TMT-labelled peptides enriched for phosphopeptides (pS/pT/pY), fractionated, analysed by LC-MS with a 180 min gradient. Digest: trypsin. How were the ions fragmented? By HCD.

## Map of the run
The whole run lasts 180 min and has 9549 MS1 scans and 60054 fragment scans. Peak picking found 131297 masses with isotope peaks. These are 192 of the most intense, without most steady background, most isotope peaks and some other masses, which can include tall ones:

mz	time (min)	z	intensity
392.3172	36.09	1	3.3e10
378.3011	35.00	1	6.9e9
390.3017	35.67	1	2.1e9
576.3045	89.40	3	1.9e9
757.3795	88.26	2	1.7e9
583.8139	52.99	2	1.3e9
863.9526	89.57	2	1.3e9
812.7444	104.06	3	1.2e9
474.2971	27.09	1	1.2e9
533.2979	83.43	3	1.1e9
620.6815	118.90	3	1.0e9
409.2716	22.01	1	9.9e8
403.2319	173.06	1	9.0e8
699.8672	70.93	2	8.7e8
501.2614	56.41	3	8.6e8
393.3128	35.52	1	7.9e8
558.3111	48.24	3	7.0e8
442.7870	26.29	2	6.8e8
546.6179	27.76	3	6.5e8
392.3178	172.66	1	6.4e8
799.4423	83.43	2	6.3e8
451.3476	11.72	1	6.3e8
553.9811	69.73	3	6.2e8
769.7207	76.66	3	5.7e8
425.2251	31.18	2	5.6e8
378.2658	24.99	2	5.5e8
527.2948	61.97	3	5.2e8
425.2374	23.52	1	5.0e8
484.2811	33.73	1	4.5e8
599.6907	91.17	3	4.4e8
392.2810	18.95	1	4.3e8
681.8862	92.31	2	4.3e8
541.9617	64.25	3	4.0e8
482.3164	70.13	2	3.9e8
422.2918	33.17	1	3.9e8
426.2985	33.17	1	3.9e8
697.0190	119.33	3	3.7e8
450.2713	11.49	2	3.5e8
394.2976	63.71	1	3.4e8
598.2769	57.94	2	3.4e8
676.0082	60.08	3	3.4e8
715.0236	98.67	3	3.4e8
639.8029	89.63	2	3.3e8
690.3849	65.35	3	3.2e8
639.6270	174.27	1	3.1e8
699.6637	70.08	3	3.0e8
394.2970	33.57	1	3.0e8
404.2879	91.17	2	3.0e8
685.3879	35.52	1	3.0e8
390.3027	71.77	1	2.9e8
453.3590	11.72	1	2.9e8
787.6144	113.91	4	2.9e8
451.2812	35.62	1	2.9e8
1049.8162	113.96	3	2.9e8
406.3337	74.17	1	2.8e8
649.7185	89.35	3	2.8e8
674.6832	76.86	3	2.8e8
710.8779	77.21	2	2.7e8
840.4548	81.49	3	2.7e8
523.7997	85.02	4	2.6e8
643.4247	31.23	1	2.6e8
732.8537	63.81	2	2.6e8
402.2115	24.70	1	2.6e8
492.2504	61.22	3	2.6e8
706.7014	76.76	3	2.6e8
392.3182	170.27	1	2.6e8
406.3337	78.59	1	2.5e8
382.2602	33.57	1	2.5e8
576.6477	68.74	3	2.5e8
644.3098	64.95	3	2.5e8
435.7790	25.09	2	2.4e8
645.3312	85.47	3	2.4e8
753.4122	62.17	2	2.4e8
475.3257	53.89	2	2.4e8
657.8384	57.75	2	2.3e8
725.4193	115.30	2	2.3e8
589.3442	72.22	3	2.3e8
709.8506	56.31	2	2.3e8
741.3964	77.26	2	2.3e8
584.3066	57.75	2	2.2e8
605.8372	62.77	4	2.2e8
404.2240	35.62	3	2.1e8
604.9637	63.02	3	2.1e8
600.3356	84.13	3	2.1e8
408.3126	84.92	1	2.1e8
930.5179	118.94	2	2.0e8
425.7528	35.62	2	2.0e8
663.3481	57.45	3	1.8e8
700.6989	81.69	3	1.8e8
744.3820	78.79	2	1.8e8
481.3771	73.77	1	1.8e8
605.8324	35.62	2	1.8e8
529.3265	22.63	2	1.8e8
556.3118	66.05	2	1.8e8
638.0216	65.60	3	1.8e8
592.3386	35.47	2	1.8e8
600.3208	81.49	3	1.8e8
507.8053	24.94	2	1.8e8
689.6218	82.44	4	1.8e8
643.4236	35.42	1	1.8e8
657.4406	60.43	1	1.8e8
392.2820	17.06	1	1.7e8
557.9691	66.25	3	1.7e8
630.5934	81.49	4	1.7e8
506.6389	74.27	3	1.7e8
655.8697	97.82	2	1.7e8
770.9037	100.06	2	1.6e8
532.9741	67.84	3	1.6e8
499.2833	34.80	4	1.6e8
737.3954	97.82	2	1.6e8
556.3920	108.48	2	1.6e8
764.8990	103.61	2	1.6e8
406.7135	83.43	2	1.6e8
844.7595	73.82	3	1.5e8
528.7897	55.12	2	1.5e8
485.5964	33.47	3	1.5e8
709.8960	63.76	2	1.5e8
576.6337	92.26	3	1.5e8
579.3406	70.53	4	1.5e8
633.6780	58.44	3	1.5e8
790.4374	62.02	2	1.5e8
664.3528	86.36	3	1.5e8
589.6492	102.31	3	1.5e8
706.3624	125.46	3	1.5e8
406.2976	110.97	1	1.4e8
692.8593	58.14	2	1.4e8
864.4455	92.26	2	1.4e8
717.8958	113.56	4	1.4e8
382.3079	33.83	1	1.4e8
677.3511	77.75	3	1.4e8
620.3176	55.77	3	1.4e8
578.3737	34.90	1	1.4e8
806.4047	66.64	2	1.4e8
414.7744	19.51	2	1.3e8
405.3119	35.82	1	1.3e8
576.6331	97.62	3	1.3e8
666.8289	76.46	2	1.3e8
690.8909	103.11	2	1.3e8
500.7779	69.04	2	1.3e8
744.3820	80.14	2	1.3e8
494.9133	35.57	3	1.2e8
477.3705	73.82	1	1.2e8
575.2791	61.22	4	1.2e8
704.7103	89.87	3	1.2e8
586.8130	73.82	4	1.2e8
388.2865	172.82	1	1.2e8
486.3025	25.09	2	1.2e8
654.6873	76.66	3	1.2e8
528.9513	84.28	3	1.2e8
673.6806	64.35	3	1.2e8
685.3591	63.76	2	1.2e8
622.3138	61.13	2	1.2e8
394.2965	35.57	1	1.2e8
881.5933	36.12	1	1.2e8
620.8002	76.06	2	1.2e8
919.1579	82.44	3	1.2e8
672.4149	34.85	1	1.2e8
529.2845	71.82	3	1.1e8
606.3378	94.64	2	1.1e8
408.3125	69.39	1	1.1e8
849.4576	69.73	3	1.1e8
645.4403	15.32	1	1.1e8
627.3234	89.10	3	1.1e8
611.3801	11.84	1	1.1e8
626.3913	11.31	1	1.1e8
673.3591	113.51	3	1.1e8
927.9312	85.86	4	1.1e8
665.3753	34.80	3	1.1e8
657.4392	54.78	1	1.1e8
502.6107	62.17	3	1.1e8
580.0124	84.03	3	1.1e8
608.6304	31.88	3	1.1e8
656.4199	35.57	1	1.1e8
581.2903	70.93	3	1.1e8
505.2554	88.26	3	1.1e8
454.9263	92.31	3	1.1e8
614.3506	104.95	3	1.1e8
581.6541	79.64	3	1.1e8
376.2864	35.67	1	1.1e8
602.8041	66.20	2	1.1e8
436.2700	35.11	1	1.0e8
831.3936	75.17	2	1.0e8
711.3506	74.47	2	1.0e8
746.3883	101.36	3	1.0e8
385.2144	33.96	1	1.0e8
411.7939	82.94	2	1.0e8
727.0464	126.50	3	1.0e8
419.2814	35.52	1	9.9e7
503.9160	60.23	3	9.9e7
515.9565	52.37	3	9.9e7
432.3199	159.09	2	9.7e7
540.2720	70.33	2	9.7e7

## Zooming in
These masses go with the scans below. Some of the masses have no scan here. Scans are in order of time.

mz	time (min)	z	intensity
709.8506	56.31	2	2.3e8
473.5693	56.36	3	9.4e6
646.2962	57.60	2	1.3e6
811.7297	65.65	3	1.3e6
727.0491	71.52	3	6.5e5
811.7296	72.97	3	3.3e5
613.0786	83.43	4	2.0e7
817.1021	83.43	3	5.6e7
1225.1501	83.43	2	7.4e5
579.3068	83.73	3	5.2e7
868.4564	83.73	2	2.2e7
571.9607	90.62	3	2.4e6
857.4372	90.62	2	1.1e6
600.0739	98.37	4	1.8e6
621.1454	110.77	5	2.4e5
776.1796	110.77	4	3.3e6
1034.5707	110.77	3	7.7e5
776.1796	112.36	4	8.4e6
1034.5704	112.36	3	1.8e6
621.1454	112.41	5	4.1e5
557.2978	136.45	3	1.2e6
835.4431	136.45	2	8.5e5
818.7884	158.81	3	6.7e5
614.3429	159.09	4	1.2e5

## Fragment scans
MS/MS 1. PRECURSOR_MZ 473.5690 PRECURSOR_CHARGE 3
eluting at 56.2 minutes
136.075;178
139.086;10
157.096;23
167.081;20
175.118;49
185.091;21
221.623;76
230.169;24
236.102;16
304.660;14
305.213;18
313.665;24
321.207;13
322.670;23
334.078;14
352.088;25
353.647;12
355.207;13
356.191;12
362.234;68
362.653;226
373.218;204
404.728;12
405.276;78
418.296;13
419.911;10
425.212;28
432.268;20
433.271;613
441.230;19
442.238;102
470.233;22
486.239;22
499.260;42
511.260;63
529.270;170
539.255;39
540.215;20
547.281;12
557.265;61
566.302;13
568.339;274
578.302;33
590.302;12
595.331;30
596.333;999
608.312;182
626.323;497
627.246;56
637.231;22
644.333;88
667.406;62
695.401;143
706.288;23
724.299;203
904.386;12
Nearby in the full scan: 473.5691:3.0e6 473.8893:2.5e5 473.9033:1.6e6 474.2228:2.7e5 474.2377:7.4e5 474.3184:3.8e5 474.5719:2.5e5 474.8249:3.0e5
Possible identities:
  [TMTpro]-GAYVPSS[Phospho]PTR (near certain)
Peak assignments:
immonium Y 136.08
int. PS-CO 157.10
int. PS-H2O 167.08
y1 175.12
int. PS 185.09
y4-H3PO4²⁺ 221.62
tag ion 305.21
y6-H3PO4²⁺ 313.67
int. PSS[Phospho]-H2O 334.08
int. PSS[Phospho] 352.09
y6-H2O²⁺ 353.65
y3-H2O 355.21
y3-NH3 356.19
b1 362.23
y6²⁺ 362.65
y3 373.22
a2 405.28
b2 433.27
y4-H3PO4 442.24
y5-H3PO4 529.27
y4 540.22
a3 568.34
b3 596.33
y6-H3PO4 626.32
y5 627.25
a4 667.41
b4 695.40
y6-H2O 706.29
y6 724.30

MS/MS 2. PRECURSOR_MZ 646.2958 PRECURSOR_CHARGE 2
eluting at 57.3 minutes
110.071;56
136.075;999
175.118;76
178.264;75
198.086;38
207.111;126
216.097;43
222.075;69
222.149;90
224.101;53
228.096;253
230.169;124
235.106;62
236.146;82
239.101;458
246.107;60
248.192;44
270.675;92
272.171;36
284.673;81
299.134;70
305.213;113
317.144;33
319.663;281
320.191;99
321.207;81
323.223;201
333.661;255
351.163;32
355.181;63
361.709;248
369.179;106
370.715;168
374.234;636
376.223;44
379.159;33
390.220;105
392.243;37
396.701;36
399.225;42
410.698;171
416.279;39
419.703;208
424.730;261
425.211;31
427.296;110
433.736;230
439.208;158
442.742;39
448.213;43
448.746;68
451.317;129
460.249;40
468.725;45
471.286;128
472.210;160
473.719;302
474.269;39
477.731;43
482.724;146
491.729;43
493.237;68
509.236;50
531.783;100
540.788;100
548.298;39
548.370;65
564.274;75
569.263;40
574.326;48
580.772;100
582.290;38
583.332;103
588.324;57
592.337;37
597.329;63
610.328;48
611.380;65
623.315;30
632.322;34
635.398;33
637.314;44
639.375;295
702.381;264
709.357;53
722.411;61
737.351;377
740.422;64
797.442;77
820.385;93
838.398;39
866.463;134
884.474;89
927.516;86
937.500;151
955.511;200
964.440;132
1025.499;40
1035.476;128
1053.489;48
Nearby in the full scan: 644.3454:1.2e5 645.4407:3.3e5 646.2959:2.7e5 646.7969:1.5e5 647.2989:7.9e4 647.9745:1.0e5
Possible identities:
  [TMTpro]-S[Phospho]PPATGSAYG (near certain)
Peak assignments:
immonium Y 136.08
int. GSA-H2O 198.09
int. GSA 216.10
int. TGS-H2O 228.10
y2 239.10
int. TGS 246.11
tag ion 305.21
int. ATGS 317.14
y4-H2O 379.16
b2-H3PO4 471.29
b1 472.21
b2 569.26
b4-H3PO4 639.38
a4 709.36
b4 737.35
b5-H3PO4 740.42
b6-H3PO4 797.44
y9 820.39
b5 838.40
b7-H3PO4 884.47
b8-H3PO4 955.51
b7-H2O 964.44
a8 1025.50
b8-H2O 1035.48
b8 1053.49

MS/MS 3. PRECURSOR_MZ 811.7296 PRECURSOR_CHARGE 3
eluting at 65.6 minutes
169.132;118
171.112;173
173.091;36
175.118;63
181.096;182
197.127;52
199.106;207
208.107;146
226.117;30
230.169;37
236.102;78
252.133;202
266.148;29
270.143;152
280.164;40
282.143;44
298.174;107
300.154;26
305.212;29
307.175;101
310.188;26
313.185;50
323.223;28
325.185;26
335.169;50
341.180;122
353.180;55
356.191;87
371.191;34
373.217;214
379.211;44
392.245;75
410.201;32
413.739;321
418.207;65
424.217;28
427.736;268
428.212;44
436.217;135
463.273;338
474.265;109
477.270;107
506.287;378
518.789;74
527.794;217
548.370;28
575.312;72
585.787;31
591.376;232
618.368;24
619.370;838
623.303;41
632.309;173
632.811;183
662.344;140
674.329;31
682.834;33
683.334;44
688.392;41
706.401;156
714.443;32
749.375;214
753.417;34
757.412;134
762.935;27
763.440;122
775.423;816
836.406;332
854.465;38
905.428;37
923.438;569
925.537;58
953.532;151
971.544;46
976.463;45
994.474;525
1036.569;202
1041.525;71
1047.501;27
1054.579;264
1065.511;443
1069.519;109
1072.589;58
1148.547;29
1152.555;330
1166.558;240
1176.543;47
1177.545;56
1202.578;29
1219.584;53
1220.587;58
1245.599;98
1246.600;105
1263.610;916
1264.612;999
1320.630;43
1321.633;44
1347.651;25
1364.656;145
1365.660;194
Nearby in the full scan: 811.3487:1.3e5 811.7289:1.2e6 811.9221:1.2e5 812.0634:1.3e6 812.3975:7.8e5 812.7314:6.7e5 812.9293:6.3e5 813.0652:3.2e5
Possible identities:
  [TMTpro]-SNISS[Phospho]PVTPTAASSSSTTPTR (near certain)
Peak assignments:
int. PV-CO 169.13
int. TP-CO 171.11
int. TA 173.09
y1 175.12
int. TP-H2O 181.10
int. PV 197.13
int. TP 199.11
int. PTA-H2O 252.13
int. PTA 270.14
int. PVT-H2O 280.16
int. TPT-H2O 282.14
int. PVT 298.17
int. TPT 300.15
tag ion 305.21
int. PTAA 341.18
y3-NH3 356.19
int. TPTA 371.19
y3 373.22
b1 392.25
int. PTAAS 428.21
y4 474.27
b2 506.29
y5 575.31
a3 591.38
b3 619.37
y13-H2O²⁺ 623.30
y13²⁺ 632.31
y13²⁺+i 632.81
y6 662.34
y14²⁺ 682.83
y14²⁺+i 683.33
b4-H2O 688.39
b4 706.40
y7 749.38
b5-H3PO4 775.42
y8 836.41
y9-H2O 905.43
y9 923.44
b7-H3PO4 971.54
y10-H2O 976.46
y10 994.47
a7 1041.53
y11-H2O 1047.50
y11 1065.51
b7 1069.52
b8-H3PO4 1072.59
y12-H2O 1148.55
b8-H2O 1152.56
y12 1166.56
y13-H2O 1245.60
y13-H2O+i 1246.60
y13 1263.61
y13+i 1264.61
y14 1364.66
y14+i 1365.66

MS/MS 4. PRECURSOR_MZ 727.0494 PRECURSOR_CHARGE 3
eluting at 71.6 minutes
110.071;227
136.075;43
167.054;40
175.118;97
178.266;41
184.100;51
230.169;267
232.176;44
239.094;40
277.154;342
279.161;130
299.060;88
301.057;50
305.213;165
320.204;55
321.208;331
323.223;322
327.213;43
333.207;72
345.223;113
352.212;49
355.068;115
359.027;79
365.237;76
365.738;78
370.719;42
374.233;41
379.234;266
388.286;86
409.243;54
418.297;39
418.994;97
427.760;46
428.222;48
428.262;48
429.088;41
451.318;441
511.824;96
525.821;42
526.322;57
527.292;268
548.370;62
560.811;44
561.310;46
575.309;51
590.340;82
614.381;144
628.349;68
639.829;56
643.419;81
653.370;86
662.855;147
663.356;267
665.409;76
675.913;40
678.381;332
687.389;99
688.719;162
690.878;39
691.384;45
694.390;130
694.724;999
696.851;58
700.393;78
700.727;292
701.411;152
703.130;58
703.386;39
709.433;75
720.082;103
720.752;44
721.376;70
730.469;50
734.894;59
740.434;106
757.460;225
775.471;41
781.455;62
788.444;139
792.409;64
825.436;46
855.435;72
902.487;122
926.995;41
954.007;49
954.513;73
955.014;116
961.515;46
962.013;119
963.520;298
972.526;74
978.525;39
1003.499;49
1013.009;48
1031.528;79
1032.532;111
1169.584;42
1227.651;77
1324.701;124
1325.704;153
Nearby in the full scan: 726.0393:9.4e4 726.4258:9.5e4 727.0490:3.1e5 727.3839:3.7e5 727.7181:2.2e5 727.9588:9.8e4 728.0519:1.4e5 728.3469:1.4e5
Possible identities:
  [TMTpro]-RLS[Phospho]NPPVENSSYK[TMTpro] (very likely)
Peak assignments:
immonium Y 136.08
tag ion 305.21
b4-H3PO4²⁺ 379.23
b5-H3PO4²⁺ 427.76
b4²⁺ 428.22
b5-H3PO4²⁺+i 428.26
y1 451.32
b7-H3PO4²⁺ 525.82
b8-H3PO4²⁺ 590.34
y2 614.38
b3-H3PO4 643.42
y9²⁺ 662.86
b10-H3PO4²⁺ 690.88
b10-H3PO4²⁺+i 691.38
precursor-H3PO4³⁺ 694.39
y3 701.41
precursor-NH3³⁺ 721.38
b4-H3PO4 757.46
y4 788.44
b4 855.44
y5 902.49
y6 1031.53
y8 1227.65
y9 1324.70
y9+i 1325.70

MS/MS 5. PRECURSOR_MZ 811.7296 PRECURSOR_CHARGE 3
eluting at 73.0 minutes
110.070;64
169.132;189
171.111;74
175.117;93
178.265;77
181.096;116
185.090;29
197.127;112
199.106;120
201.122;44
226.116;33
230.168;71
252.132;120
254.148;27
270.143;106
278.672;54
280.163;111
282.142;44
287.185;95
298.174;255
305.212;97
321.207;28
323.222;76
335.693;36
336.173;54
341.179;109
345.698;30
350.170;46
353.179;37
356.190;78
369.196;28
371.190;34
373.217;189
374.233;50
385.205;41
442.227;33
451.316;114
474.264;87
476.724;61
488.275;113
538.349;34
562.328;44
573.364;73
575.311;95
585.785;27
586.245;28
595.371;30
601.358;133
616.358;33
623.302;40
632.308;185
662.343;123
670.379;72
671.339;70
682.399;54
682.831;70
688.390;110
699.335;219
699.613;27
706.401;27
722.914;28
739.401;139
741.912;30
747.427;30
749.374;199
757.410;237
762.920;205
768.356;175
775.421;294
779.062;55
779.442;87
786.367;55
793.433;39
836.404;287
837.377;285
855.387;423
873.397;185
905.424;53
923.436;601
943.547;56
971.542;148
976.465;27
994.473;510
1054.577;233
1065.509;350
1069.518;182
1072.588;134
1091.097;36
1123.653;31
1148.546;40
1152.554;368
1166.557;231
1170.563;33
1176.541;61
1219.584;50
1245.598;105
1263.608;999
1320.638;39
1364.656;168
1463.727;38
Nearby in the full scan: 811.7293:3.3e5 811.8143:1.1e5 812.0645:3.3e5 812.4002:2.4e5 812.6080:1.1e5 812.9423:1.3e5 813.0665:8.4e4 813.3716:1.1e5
The same precursor as scan 3, but 7 min later. A modification may sit on another residue here, which would move the fragments between the two sites. Recurring here: scan 3's y9, y10, y11, y12, y13, y13²⁺, y14 and y14²⁺.
Possible identities:
  [TMTpro]-S[Phospho]NISSPVTPTAASSSSTTPTR (near certain)
Peak assignments:
int. PV-CO 169.13
int. TP-CO 171.11
y1 175.12
int. TP-H2O 181.10
int. SP 185.09
int. PV 197.13
int. TP 199.11
int. IS 201.12
int. PTA-H2O 252.13
int. PTA 270.14
int. PVT-H2O 280.16
int. PVT 298.17
tag ion 305.21
int. PTAA 341.18
y3-NH3 356.19
int. SSPV 371.19
y3 373.22
int. ISSP 385.21
y4 474.26
b2-H3PO4 488.28
y5 575.31
b3-H3PO4 601.36
y13-H2O²⁺ 623.30
y13²⁺ 632.31
y6 662.34
a3 671.34
y14²⁺ 682.83
b4-H3PO4 688.39
b3 699.34
y7 749.37
b4-H2O 768.36
b5-H3PO4 775.42
precursor-H3PO4³⁺ 779.06
b4 786.37
y8 836.40
b5-H2O 855.39
b5 873.40
y9-H2O 905.42
y9 923.44
b7-H3PO4 971.54
y10-H2O 976.47
y10 994.47
y11 1065.51
b7 1069.52
b8-H3PO4 1072.59
y12-H2O 1148.55
b8-H2O 1152.55
y12 1166.56
b8 1170.56
y13-H2O 1245.60
y13 1263.61
y14 1364.66
y15 1463.73

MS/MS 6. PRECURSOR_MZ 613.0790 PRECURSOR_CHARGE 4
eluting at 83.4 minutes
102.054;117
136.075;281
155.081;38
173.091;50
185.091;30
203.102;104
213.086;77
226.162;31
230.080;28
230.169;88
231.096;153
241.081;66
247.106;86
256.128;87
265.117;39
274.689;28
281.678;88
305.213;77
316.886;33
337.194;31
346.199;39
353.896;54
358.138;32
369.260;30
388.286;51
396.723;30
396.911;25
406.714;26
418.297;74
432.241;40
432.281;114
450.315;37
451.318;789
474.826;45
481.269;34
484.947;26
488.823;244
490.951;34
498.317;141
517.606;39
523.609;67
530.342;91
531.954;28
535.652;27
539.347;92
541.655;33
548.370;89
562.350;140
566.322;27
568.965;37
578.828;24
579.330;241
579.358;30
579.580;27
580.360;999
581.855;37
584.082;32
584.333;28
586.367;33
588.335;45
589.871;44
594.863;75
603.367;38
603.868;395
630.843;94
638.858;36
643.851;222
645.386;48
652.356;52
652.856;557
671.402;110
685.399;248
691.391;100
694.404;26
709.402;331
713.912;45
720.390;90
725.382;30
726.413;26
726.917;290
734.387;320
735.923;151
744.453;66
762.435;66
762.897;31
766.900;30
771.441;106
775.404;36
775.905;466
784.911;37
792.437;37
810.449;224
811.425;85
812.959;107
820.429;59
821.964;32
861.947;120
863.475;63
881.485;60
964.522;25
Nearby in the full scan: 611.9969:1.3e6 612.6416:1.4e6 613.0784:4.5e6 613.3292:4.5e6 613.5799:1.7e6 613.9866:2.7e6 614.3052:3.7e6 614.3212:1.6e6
Possible identities:
  [TMTpro]-K[TMTpro]GS[Phospho]ITEYTATEEK[TMTpro] (near certain)
Peak assignments:
immonium E 102.05
immonium Y 136.08
int. TA-H2O 155.08
int. TA 173.09
int. TE-CO 203.10
int. TE-H2O 213.09
y1²⁺ 226.16
int. TE 231.10
int. YT-H2O 247.11
int. YT 265.12
y2-H2O²⁺ 281.68
tag ion 305.21
y3-H2O²⁺ 346.20
b1²⁺ 369.26
y4-H2O²⁺ 396.72
y5-H2O²⁺ 432.24
b3-H3PO4²⁺ 432.28
y1 451.32
b3²⁺ 481.27
b4-H3PO4²⁺ 488.82
b5-H3PO4²⁺ 539.35
y2-H2O 562.35
b5-H2O²⁺ 579.33
y2 580.36
b5²⁺ 588.34
b6-H3PO4²⁺ 603.87
b6-H2O²⁺ 643.85
b6²⁺ 652.86
b7-H3PO4²⁺ 685.40
y3-H2O 691.39
y3 709.40
b7-H2O²⁺ 725.38
b7²⁺ 734.39
b8-H3PO4²⁺ 735.92
b9-H3PO4²⁺ 771.44
b8-H2O²⁺ 775.91
b8²⁺ 784.91
y4-H2O 792.44
y4 810.45
b9-H2O²⁺ 811.43
b9²⁺ 820.43
b10-H3PO4²⁺ 821.96
b10-H2O²⁺ 861.95
y5-H2O 863.48
y5 881.49
y6-H2O 964.52

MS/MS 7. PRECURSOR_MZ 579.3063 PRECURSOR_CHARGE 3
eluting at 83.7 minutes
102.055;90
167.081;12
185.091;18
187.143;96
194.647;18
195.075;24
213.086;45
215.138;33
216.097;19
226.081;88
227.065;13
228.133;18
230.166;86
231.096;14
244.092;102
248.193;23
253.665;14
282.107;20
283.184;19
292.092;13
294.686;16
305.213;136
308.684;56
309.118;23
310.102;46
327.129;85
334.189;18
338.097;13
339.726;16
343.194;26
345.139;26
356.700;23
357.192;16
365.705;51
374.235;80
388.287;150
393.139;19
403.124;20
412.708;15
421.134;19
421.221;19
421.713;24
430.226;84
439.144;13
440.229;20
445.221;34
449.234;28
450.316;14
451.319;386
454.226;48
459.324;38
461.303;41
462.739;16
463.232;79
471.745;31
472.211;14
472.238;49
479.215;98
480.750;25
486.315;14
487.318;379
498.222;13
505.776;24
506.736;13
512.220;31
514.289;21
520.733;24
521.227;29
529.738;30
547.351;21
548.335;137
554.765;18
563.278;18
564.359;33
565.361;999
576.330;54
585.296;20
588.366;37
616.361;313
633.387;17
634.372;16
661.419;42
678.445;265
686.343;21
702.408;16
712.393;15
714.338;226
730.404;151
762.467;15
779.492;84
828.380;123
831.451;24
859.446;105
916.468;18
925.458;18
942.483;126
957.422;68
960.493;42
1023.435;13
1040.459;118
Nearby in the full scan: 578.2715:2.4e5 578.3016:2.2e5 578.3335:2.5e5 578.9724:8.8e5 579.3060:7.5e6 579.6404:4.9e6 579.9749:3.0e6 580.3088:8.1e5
Possible identities:
  [TMTpro]-S[Phospho]LENETLNK[TMTpro] (near certain)
Peak assignments:
immonium E 102.06
int. TL-CO 187.14
int. ET-H2O 213.09
int. TL 215.14
int. EN-CO 216.10
int. EN-H2O 226.08
int. LN 228.13
int. ET 231.10
int. EN 244.09
y2²⁺ 283.18
tag ion 305.21
int. NET-H2O 327.13
y3²⁺ 339.73
int. NET 345.14
y1 451.32
b1 472.21
b2-H3PO4 487.32
y2-H2O 547.35
y2-NH3 548.34
y2 565.36
b2 585.30
b3-H3PO4 616.36
y3-NH3 661.42
y3 678.45
a3 686.34
b3 714.34
b4-H3PO4 730.40
y4-NH3 762.47
y4 779.49
b4 828.38
b5-H3PO4 859.45
b5 957.42
b6-H3PO4 960.49
b6-H2O 1040.46

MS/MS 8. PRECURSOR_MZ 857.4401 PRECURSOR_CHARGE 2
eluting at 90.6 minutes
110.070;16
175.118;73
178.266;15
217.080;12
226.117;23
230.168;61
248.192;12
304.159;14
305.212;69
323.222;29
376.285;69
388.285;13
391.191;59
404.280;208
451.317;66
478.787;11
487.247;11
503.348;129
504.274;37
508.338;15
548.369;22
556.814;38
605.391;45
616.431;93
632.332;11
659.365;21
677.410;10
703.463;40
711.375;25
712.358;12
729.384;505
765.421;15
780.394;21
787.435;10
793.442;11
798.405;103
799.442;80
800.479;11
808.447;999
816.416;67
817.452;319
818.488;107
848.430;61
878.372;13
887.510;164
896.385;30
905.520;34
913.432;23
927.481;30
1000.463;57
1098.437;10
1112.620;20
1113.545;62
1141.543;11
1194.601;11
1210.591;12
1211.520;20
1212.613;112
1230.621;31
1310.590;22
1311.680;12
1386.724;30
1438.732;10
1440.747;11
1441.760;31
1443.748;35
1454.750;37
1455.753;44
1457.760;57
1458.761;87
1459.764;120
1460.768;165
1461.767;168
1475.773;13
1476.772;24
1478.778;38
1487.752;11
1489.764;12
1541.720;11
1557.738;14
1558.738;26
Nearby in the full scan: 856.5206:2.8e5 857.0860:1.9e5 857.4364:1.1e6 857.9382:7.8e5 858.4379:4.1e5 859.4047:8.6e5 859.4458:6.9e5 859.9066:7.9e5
Possible identities:
  [TMTpro]-VVLSDS[Phospho]PQLSER (near certain)
Peak assignments:
y1 175.12
int. SE 217.08
int. PQ 226.12
y2 304.16
tag ion 305.21
a1 376.29
y3 391.19
b1 404.28
y4-NH3 487.25
b2 503.35
y4 504.27
b3 616.43
y5 632.33
b4 703.46
y6-H2O 711.38
y6-NH3 712.36
y6 729.38
y7-H3PO4 798.41
b5-H2O 800.48
precursor-H3PO4²⁺ 808.45
b5 818.49
precursor-H2O²⁺ 848.43
y7-H2O 878.37
b6-H3PO4 887.51
y7 896.39
y8-H3PO4 913.43
y9-H3PO4 1000.46
y9 1098.44
b8-H3PO4 1112.62
y10-H3PO4 1113.55
b8 1210.59
y10 1211.52
y11-H3PO4 1212.61
y11 1310.59

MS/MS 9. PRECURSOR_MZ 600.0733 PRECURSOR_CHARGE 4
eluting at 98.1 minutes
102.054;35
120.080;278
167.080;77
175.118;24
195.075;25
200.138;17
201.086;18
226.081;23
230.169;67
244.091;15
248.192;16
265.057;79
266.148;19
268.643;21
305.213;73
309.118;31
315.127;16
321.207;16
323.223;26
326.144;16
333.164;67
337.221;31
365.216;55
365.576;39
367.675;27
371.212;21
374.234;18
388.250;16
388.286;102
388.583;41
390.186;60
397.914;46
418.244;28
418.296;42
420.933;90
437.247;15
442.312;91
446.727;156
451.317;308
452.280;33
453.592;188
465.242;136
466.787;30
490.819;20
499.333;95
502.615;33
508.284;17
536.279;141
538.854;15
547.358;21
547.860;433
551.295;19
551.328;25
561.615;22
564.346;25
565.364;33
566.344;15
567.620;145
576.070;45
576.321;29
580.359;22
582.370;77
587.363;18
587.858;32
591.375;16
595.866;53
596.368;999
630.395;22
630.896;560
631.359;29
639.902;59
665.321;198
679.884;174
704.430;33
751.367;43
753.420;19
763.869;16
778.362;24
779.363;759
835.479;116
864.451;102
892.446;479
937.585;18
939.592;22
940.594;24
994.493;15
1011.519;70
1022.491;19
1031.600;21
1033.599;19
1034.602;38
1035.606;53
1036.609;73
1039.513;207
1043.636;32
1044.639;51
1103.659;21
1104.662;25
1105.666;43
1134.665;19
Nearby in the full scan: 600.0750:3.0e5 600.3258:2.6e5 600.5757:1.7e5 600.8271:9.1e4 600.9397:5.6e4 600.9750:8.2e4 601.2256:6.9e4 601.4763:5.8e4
Possible identities:
  [TMTpro]-C[Carbamidomethyl]AENLFPS[Phospho]PNK[TMTpro]K[TMTpro] (near certain)
Peak assignments:
immonium E 102.05
immonium F 120.08
int. AE 201.09
int. EN-H2O 226.08
int. EN 244.09
int. PS[Phospho] 265.06
tag ion 305.21
int. AEN 315.13
y4³⁺ 365.58
a1 437.25
y2²⁺ 442.31
y1 451.32
y6³⁺ 453.59
b1 465.24
y3-NH3²⁺ 490.82
y3²⁺ 499.33
y7³⁺ 502.62
a2 508.28
b2 536.28
y4²⁺ 547.86
y5-H3PO4²⁺ 582.37
y6-H3PO4²⁺ 630.90
y5²⁺ 631.36
b3 665.32
y6²⁺ 679.88
y7-H3PO4²⁺ 704.43
a4 751.37
y7²⁺ 753.42
b4 779.36
a5 864.45
b5 892.45
a6 1011.52
b6-NH3 1022.49
b6 1039.51

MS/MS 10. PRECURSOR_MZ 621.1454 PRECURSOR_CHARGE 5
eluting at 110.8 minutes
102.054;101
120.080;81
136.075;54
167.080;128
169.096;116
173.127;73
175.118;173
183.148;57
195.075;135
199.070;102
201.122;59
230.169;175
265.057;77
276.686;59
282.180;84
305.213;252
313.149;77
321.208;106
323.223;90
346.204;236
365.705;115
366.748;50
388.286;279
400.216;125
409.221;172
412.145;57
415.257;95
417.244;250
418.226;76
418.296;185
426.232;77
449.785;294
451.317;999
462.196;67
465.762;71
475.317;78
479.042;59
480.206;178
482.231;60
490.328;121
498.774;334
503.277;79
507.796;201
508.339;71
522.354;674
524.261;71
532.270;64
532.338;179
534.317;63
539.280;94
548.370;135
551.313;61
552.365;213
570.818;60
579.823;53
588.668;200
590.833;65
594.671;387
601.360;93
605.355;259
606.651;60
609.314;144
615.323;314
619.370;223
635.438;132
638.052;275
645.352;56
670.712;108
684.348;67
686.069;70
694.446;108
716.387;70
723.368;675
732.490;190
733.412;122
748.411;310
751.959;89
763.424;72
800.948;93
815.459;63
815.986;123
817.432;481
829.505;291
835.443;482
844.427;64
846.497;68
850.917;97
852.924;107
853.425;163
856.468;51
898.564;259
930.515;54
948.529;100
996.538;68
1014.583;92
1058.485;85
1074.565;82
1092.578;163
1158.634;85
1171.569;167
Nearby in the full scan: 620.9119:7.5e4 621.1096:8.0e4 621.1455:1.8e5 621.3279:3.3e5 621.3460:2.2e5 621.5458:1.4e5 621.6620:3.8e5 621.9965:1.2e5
Possible identities:
  [TMTpro]-LGGSESIGSPALQDGK[TMTpro]PS[Phospho]PLAK[TMTpro] (near certain)
Peak assignments:
immonium E 102.05
int. PAL 282.18
tag ion 305.21
int. GSPA 313.15
y4²⁺ 366.75
b1 418.30
y6-H3PO4²⁺ 449.79
y1 451.32
b2 475.32
y6²⁺ 498.77
y2 522.35
b3 532.34
b4-H2O 601.36
int. DGK[TMTpro] 605.36
b4 619.37
y3 635.44
y13³⁺ 670.71
y8-H3PO4²⁺ 694.45
y4 732.49
int. QDGK[TMTpro] 733.41
b5 748.41
y9-H3PO4²⁺ 751.96
y9²⁺ 800.95
y10-H3PO4²⁺ 815.99
b6-H2O 817.43
b6 835.44
y10-NH3²⁺ 856.47
y6-H3PO4 898.56
b7-H2O 930.52
b7 948.53
y6 996.54
b9-H2O 1074.57
b9 1092.58

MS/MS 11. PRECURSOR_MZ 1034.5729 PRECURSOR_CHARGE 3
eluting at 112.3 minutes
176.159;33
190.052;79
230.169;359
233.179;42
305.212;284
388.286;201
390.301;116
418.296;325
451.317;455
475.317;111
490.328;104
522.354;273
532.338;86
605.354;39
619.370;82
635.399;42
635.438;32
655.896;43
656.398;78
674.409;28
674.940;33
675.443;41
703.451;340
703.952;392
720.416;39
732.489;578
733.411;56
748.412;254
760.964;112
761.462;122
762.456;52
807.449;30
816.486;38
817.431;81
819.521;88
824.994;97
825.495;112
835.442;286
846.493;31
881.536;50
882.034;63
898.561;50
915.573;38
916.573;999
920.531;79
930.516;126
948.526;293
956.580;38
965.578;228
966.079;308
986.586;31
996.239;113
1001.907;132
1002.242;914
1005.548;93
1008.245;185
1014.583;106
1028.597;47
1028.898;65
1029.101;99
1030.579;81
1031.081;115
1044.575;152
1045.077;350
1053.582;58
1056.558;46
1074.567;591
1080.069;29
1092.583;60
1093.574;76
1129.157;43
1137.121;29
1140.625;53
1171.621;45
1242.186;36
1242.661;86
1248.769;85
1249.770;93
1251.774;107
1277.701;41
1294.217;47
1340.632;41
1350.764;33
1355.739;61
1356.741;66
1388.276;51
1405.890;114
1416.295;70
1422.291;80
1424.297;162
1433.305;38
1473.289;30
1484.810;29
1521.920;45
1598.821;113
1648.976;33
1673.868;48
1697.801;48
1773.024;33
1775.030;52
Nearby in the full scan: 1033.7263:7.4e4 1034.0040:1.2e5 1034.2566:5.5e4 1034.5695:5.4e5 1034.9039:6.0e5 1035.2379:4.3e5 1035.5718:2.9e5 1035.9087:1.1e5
The same neutral mass as scan 10, at another charge, but 2 min later. A modification may sit on another residue here, which would move the fragments between the two sites. Recurring here: scan 10's b4, b5, b6, b7, y1, y2, y3 and y4.
Possible identities:
  [TMTpro]-LGGSESIGS[Phospho]PALQDGK[TMTpro]PSPLAK[TMTpro] (near certain)
Peak assignments:
tag ion 305.21
a1 390.30
b1 418.30
y1 451.32
b2 475.32
int. GK[TMTpro] 490.33
y2 522.35
b3 532.34
int. DGK[TMTpro] 605.35
b4 619.37
y3 635.44
int. GK[TMTpro]PS 674.41
y7²⁺ 674.94
y7²⁺+i 675.44
y8²⁺ 703.45
y8²⁺+i 703.95
a5 720.42
y4 732.49
int. QDGK[TMTpro] 733.41
b5 748.41
y9²⁺ 760.96
y9²⁺+i 761.46
a6 807.45
y10-NH3²⁺ 816.49
b6-H2O 817.43
y5 819.52
y10²⁺ 824.99
y10²⁺+i 825.50
b6 835.44
y11²⁺ 881.54
y11²⁺+i 882.03
y6-H2O 898.56
y6 916.57
a7 920.53
b7-H2O 930.52
b7 948.53
y13-H2O²⁺ 956.58
y13²⁺ 965.58
y13²⁺+i 966.08
precursor-H3PO4³⁺ 1001.91
b8 1005.55
y15-H3PO4²⁺ 1028.60
precursor-NH3³⁺ 1028.90
y15-H3PO4²⁺+i 1029.10
b16-H3PO4²⁺ 1044.58
b16-H3PO4²⁺+i 1045.08
b9-H3PO4 1074.57
b16²⁺ 1093.57
b10-H3PO4 1171.62
b11-H3PO4 1242.66
b11 1340.63
b12-H3PO4 1355.74
b12-H3PO4+i 1356.74
y8 1405.89
b14-H3PO4 1598.82
y10 1648.98

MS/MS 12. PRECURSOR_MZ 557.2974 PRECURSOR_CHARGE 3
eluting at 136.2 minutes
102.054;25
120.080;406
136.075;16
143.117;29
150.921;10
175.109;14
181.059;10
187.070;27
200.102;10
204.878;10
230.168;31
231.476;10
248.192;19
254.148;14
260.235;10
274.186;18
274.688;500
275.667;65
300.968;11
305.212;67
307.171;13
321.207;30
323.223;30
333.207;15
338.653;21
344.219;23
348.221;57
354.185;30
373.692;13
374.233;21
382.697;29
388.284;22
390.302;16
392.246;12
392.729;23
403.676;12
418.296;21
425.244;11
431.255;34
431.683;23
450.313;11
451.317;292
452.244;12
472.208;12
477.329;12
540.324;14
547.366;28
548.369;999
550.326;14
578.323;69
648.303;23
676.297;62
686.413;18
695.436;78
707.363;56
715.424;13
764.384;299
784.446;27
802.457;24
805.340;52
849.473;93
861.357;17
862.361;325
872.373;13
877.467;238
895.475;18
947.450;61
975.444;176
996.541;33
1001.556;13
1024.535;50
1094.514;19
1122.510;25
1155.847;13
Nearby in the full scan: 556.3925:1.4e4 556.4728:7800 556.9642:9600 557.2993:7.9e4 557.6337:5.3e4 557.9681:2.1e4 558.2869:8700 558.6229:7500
Possible identities:
  [TMTpro]-S[Phospho]GFEGLFPK[TMTpro] (very likely)
Peak assignments:
immonium E 102.05
immonium F 120.08
int. EG 187.07
y2²⁺ 274.69
tag ion 305.21
y3²⁺ 348.22
b2-H3PO4 431.26
y1 451.32
b1 472.21
y2 548.37
b3-H3PO4 578.32
a3 648.30
b3 676.30
y3 695.44
b4-H3PO4 707.36
b5-H3PO4 764.38
b4 805.34
b5 862.36
b6-H3PO4 877.47
a6 947.45
b6 975.44
b7-H3PO4 1024.54
a7 1094.51
b7 1122.51

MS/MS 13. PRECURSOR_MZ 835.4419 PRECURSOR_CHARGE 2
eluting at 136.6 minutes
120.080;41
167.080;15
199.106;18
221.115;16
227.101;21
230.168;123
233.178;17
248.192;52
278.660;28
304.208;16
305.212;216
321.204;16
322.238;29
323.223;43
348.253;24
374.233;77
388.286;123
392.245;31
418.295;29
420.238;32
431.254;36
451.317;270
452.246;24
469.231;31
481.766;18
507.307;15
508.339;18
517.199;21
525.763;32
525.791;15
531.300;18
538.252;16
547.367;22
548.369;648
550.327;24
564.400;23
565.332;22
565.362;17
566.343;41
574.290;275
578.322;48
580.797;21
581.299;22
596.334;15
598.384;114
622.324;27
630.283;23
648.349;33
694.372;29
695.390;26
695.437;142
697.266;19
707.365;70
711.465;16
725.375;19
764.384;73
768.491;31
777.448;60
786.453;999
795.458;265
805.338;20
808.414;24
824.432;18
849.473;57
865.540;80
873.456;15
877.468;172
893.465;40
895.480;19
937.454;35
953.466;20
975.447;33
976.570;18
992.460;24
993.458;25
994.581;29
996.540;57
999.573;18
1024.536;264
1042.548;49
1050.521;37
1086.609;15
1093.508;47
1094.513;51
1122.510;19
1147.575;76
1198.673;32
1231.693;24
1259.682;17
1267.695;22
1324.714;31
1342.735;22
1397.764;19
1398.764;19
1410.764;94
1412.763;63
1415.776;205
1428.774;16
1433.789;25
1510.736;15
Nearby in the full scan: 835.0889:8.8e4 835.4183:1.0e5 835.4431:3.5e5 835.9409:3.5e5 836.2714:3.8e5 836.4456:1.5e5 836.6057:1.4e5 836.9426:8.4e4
The same neutral mass as scan 12, in a different charge state and at about the same time. Shared peaks include scan 12's b4, b6, b7, y1, y2 and y3.
Possible identities:
  [TMTpro]-S[Phospho]GFEGLFPK[TMTpro] (near certain)
Peak assignments:
immonium F 120.08
tag ion 305.21
b2-H3PO4 431.25
y1 451.32
y2 548.37
b3-H3PO4 578.32
y3 695.44
b4-H3PO4 707.37
b5-H3PO4 764.38
precursor-H3PO4²⁺ 786.45
b4 805.34
y5 865.54
b6-H3PO4 877.47
b6 975.45
y6-H2O 976.57
y6 994.58
b7-H3PO4 1024.54
a7 1094.51
b7 1122.51
y8 1198.67

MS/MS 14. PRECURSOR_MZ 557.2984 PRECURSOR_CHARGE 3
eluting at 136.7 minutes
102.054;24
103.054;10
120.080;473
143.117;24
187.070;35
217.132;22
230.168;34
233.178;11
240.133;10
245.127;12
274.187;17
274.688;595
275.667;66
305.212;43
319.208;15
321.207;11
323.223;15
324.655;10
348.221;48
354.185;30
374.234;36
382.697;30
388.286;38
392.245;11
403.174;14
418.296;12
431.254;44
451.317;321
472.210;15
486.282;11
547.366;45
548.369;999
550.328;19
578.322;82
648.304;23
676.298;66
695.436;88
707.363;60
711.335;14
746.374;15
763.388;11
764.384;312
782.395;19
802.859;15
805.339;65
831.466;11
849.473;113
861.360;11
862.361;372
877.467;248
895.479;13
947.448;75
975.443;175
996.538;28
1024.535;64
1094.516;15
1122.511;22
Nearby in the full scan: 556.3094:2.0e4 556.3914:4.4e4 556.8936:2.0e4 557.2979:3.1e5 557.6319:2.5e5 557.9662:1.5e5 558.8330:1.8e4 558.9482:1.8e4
The same precursor as scan 12. Shared peaks include that scan's b5, b6, b7, y1, y2, y2²⁺, y3 and y3²⁺.
Possible identities:
  [TMTpro]-S[Phospho]GFEGLFPK[TMTpro] (very likely)
Peak assignments:
immonium E 102.05
immonium F 120.08
int. EG 187.07
int. FP-CO 217.13
int. FP 245.13
y2²⁺ 274.69
tag ion 305.21
y3²⁺ 348.22
b2-H3PO4 431.25
y1 451.32
b1 472.21
y2 548.37
b3-H3PO4 578.32
a3 648.30
b3 676.30
y3 695.44
b4-H3PO4 707.36
b5-H3PO4 764.38
b4 805.34
b5 862.36
b6-H3PO4 877.47
a6 947.45
b6 975.44
b7-H3PO4 1024.54
a7 1094.52
b7 1122.51

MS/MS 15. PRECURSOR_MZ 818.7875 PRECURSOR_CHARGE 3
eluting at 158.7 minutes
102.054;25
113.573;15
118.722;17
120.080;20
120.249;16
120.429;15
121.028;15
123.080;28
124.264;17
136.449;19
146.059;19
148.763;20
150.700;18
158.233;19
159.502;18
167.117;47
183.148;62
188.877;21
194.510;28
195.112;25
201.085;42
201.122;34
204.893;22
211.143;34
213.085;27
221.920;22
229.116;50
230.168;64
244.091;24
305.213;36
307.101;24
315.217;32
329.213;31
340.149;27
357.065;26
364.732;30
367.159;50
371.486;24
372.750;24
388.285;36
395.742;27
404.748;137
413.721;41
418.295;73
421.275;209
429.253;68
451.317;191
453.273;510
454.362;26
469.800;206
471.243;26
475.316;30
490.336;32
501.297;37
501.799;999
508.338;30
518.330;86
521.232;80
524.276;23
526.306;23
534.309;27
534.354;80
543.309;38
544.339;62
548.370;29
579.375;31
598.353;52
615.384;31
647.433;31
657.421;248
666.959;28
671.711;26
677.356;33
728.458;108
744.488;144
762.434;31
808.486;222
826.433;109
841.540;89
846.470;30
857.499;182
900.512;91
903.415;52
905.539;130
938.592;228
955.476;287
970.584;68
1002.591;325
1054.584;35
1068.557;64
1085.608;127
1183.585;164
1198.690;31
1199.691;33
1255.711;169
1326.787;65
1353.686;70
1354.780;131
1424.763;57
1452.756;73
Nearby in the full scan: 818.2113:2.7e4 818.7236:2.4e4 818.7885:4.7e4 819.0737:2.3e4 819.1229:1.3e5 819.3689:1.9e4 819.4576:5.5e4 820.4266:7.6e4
Possible identities:
  [TMTpro]-LGS[Phospho]IAEIDLGVPPPIM[Oxidation]K[TMTpro] (near certain)
Peak assignments:
immonium E 102.05
int. PP-CO 167.12
int. PI-CO 183.15
int. PP 195.11
int. AE 201.09
int. ID-CO 201.12
int. PI 211.14
int. ID 229.12
tag ion 305.21
y4-CH4SO²⁺ 372.75
y4²⁺ 404.75
b1 418.30
y5-CH4SO²⁺ 421.28
y1 451.32
y5²⁺ 453.27
y6-CH4SO²⁺ 469.80
int. EIDL 471.24
b2 475.32
y6²⁺ 501.80
y2-CH4SO 534.35
b3-H3PO4 544.34
y2 598.35
y3-CH4SO 647.43
b4-H3PO4 657.42
b5-H3PO4 728.46
y4-CH4SO 744.49
y4 808.49
b5 826.43
y5-CH4SO 841.54
b6-H3PO4 857.50
y5 905.54
y6-CH4SO 938.59
b6 955.48
b7-H3PO4 970.58
y6 1002.59
b7 1068.56
b8-H3PO4 1085.61
b8 1183.59
b9-H3PO4 1198.69
b9-H3PO4+i 1199.69
b10-H3PO4 1255.71
b10 1353.69
b11-H3PO4 1354.78
a11 1424.76
b11 1452.76

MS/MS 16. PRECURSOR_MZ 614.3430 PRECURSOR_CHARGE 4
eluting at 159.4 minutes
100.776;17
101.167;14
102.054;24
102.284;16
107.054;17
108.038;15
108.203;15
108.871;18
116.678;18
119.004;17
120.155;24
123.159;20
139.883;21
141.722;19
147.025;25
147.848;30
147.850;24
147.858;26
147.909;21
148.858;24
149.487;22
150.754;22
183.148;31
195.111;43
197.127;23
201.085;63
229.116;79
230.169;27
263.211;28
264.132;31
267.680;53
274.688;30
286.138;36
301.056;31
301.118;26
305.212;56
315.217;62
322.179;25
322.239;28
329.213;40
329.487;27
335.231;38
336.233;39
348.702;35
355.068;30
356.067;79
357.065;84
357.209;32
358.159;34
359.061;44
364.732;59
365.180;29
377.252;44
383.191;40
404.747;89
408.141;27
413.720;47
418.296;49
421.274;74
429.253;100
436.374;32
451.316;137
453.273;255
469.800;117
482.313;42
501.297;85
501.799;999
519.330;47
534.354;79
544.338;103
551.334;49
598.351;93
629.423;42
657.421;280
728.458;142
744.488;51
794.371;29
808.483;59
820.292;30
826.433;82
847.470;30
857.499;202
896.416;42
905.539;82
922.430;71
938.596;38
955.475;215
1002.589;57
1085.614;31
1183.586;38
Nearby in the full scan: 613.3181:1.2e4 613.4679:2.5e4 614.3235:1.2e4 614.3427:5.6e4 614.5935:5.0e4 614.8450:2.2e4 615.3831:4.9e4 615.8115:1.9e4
Same neutral mass as scan 15, at another charge. Recurring here: that scan's y1, y2, y4, y4²⁺, y5, y5²⁺, y6 and y6²⁺.
Possible identities:
  [TMTpro]-LGS[Phospho]IAEIDLGVPPPIM[Oxidation]K[TMTpro] (near certain)
Peak assignments:
immonium E 102.05
int. PP 195.11
int. VP 197.13
int. AE 201.09
int. ID 229.12
int. DLG 286.14
tag ion 305.21
int. EID 358.16
y4²⁺ 404.75
b1 418.30
y5-CH4SO²⁺ 421.27
y1 451.32
y5²⁺ 453.27
y6-CH4SO²⁺ 469.80
y6²⁺ 501.80
y7-CH4SO²⁺ 519.33
y2-CH4SO 534.35
b3-H3PO4 544.34
y7²⁺ 551.33
y2 598.35
b4-H3PO4 657.42
b5-H3PO4 728.46
y4-CH4SO 744.49
y4 808.48
b5 826.43
b6-H3PO4 857.50
y5 905.54
y6-CH4SO 938.60
b6 955.48
y6 1002.59
b8-H3PO4 1085.61
b8 1183.59

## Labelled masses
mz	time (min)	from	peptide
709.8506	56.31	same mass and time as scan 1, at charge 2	[TMTpro]-GAYVPSS[Phospho]PTR
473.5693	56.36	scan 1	[TMTpro]-GAYVPSS[Phospho]PTR
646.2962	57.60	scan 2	[TMTpro]-S[Phospho]PPATGSAYG
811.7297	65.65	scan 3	[TMTpro]-SNISS[Phospho]PVTPTAASSSSTTPTR
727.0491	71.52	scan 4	[TMTpro]-RLS[Phospho]NPPVENSSYK[TMTpro]
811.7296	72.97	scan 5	[TMTpro]-S[Phospho]NISSPVTPTAASSSSTTPTR
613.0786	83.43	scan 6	[TMTpro]-K[TMTpro]GS[Phospho]ITEYTATEEK[TMTpro]
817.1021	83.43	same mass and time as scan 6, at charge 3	[TMTpro]-K[TMTpro]GS[Phospho]ITEYTATEEK[TMTpro]
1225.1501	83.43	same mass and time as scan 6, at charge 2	[TMTpro]-K[TMTpro]GS[Phospho]ITEYTATEEK[TMTpro]
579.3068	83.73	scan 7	[TMTpro]-S[Phospho]LENETLNK[TMTpro]
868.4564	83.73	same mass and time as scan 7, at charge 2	[TMTpro]-S[Phospho]LENETLNK[TMTpro]
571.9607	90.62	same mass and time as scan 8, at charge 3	[TMTpro]-VVLSDS[Phospho]PQLSER
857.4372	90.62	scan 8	[TMTpro]-VVLSDS[Phospho]PQLSER
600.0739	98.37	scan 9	[TMTpro]-C[Carbamidomethyl]AENLFPS[Phospho]PNK[TMTpro]K[TMTpro]
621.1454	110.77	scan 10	[TMTpro]-LGGSESIGSPALQDGK[TMTpro]PS[Phospho]PLAK[TMTpro]
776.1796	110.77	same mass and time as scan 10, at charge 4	[TMTpro]-LGGSESIGSPALQDGK[TMTpro]PS[Phospho]PLAK[TMTpro]
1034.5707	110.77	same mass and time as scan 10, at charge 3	[TMTpro]-LGGSESIGSPALQDGK[TMTpro]PS[Phospho]PLAK[TMTpro]
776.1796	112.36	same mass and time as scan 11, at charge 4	[TMTpro]-LGGSESIGS[Phospho]PALQDGK[TMTpro]PSPLAK[TMTpro]
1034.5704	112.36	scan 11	[TMTpro]-LGGSESIGS[Phospho]PALQDGK[TMTpro]PSPLAK[TMTpro]
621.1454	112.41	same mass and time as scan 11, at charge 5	[TMTpro]-LGGSESIGS[Phospho]PALQDGK[TMTpro]PSPLAK[TMTpro]
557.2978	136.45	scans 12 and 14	[TMTpro]-S[Phospho]GFEGLFPK[TMTpro]
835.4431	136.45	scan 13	[TMTpro]-S[Phospho]GFEGLFPK[TMTpro]
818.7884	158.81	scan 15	[TMTpro]-LGS[Phospho]IAEIDLGVPPPIM[Oxidation]K[TMTpro]
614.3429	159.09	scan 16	[TMTpro]-LGS[Phospho]IAEIDLGVPPPIM[Oxidation]K[TMTpro]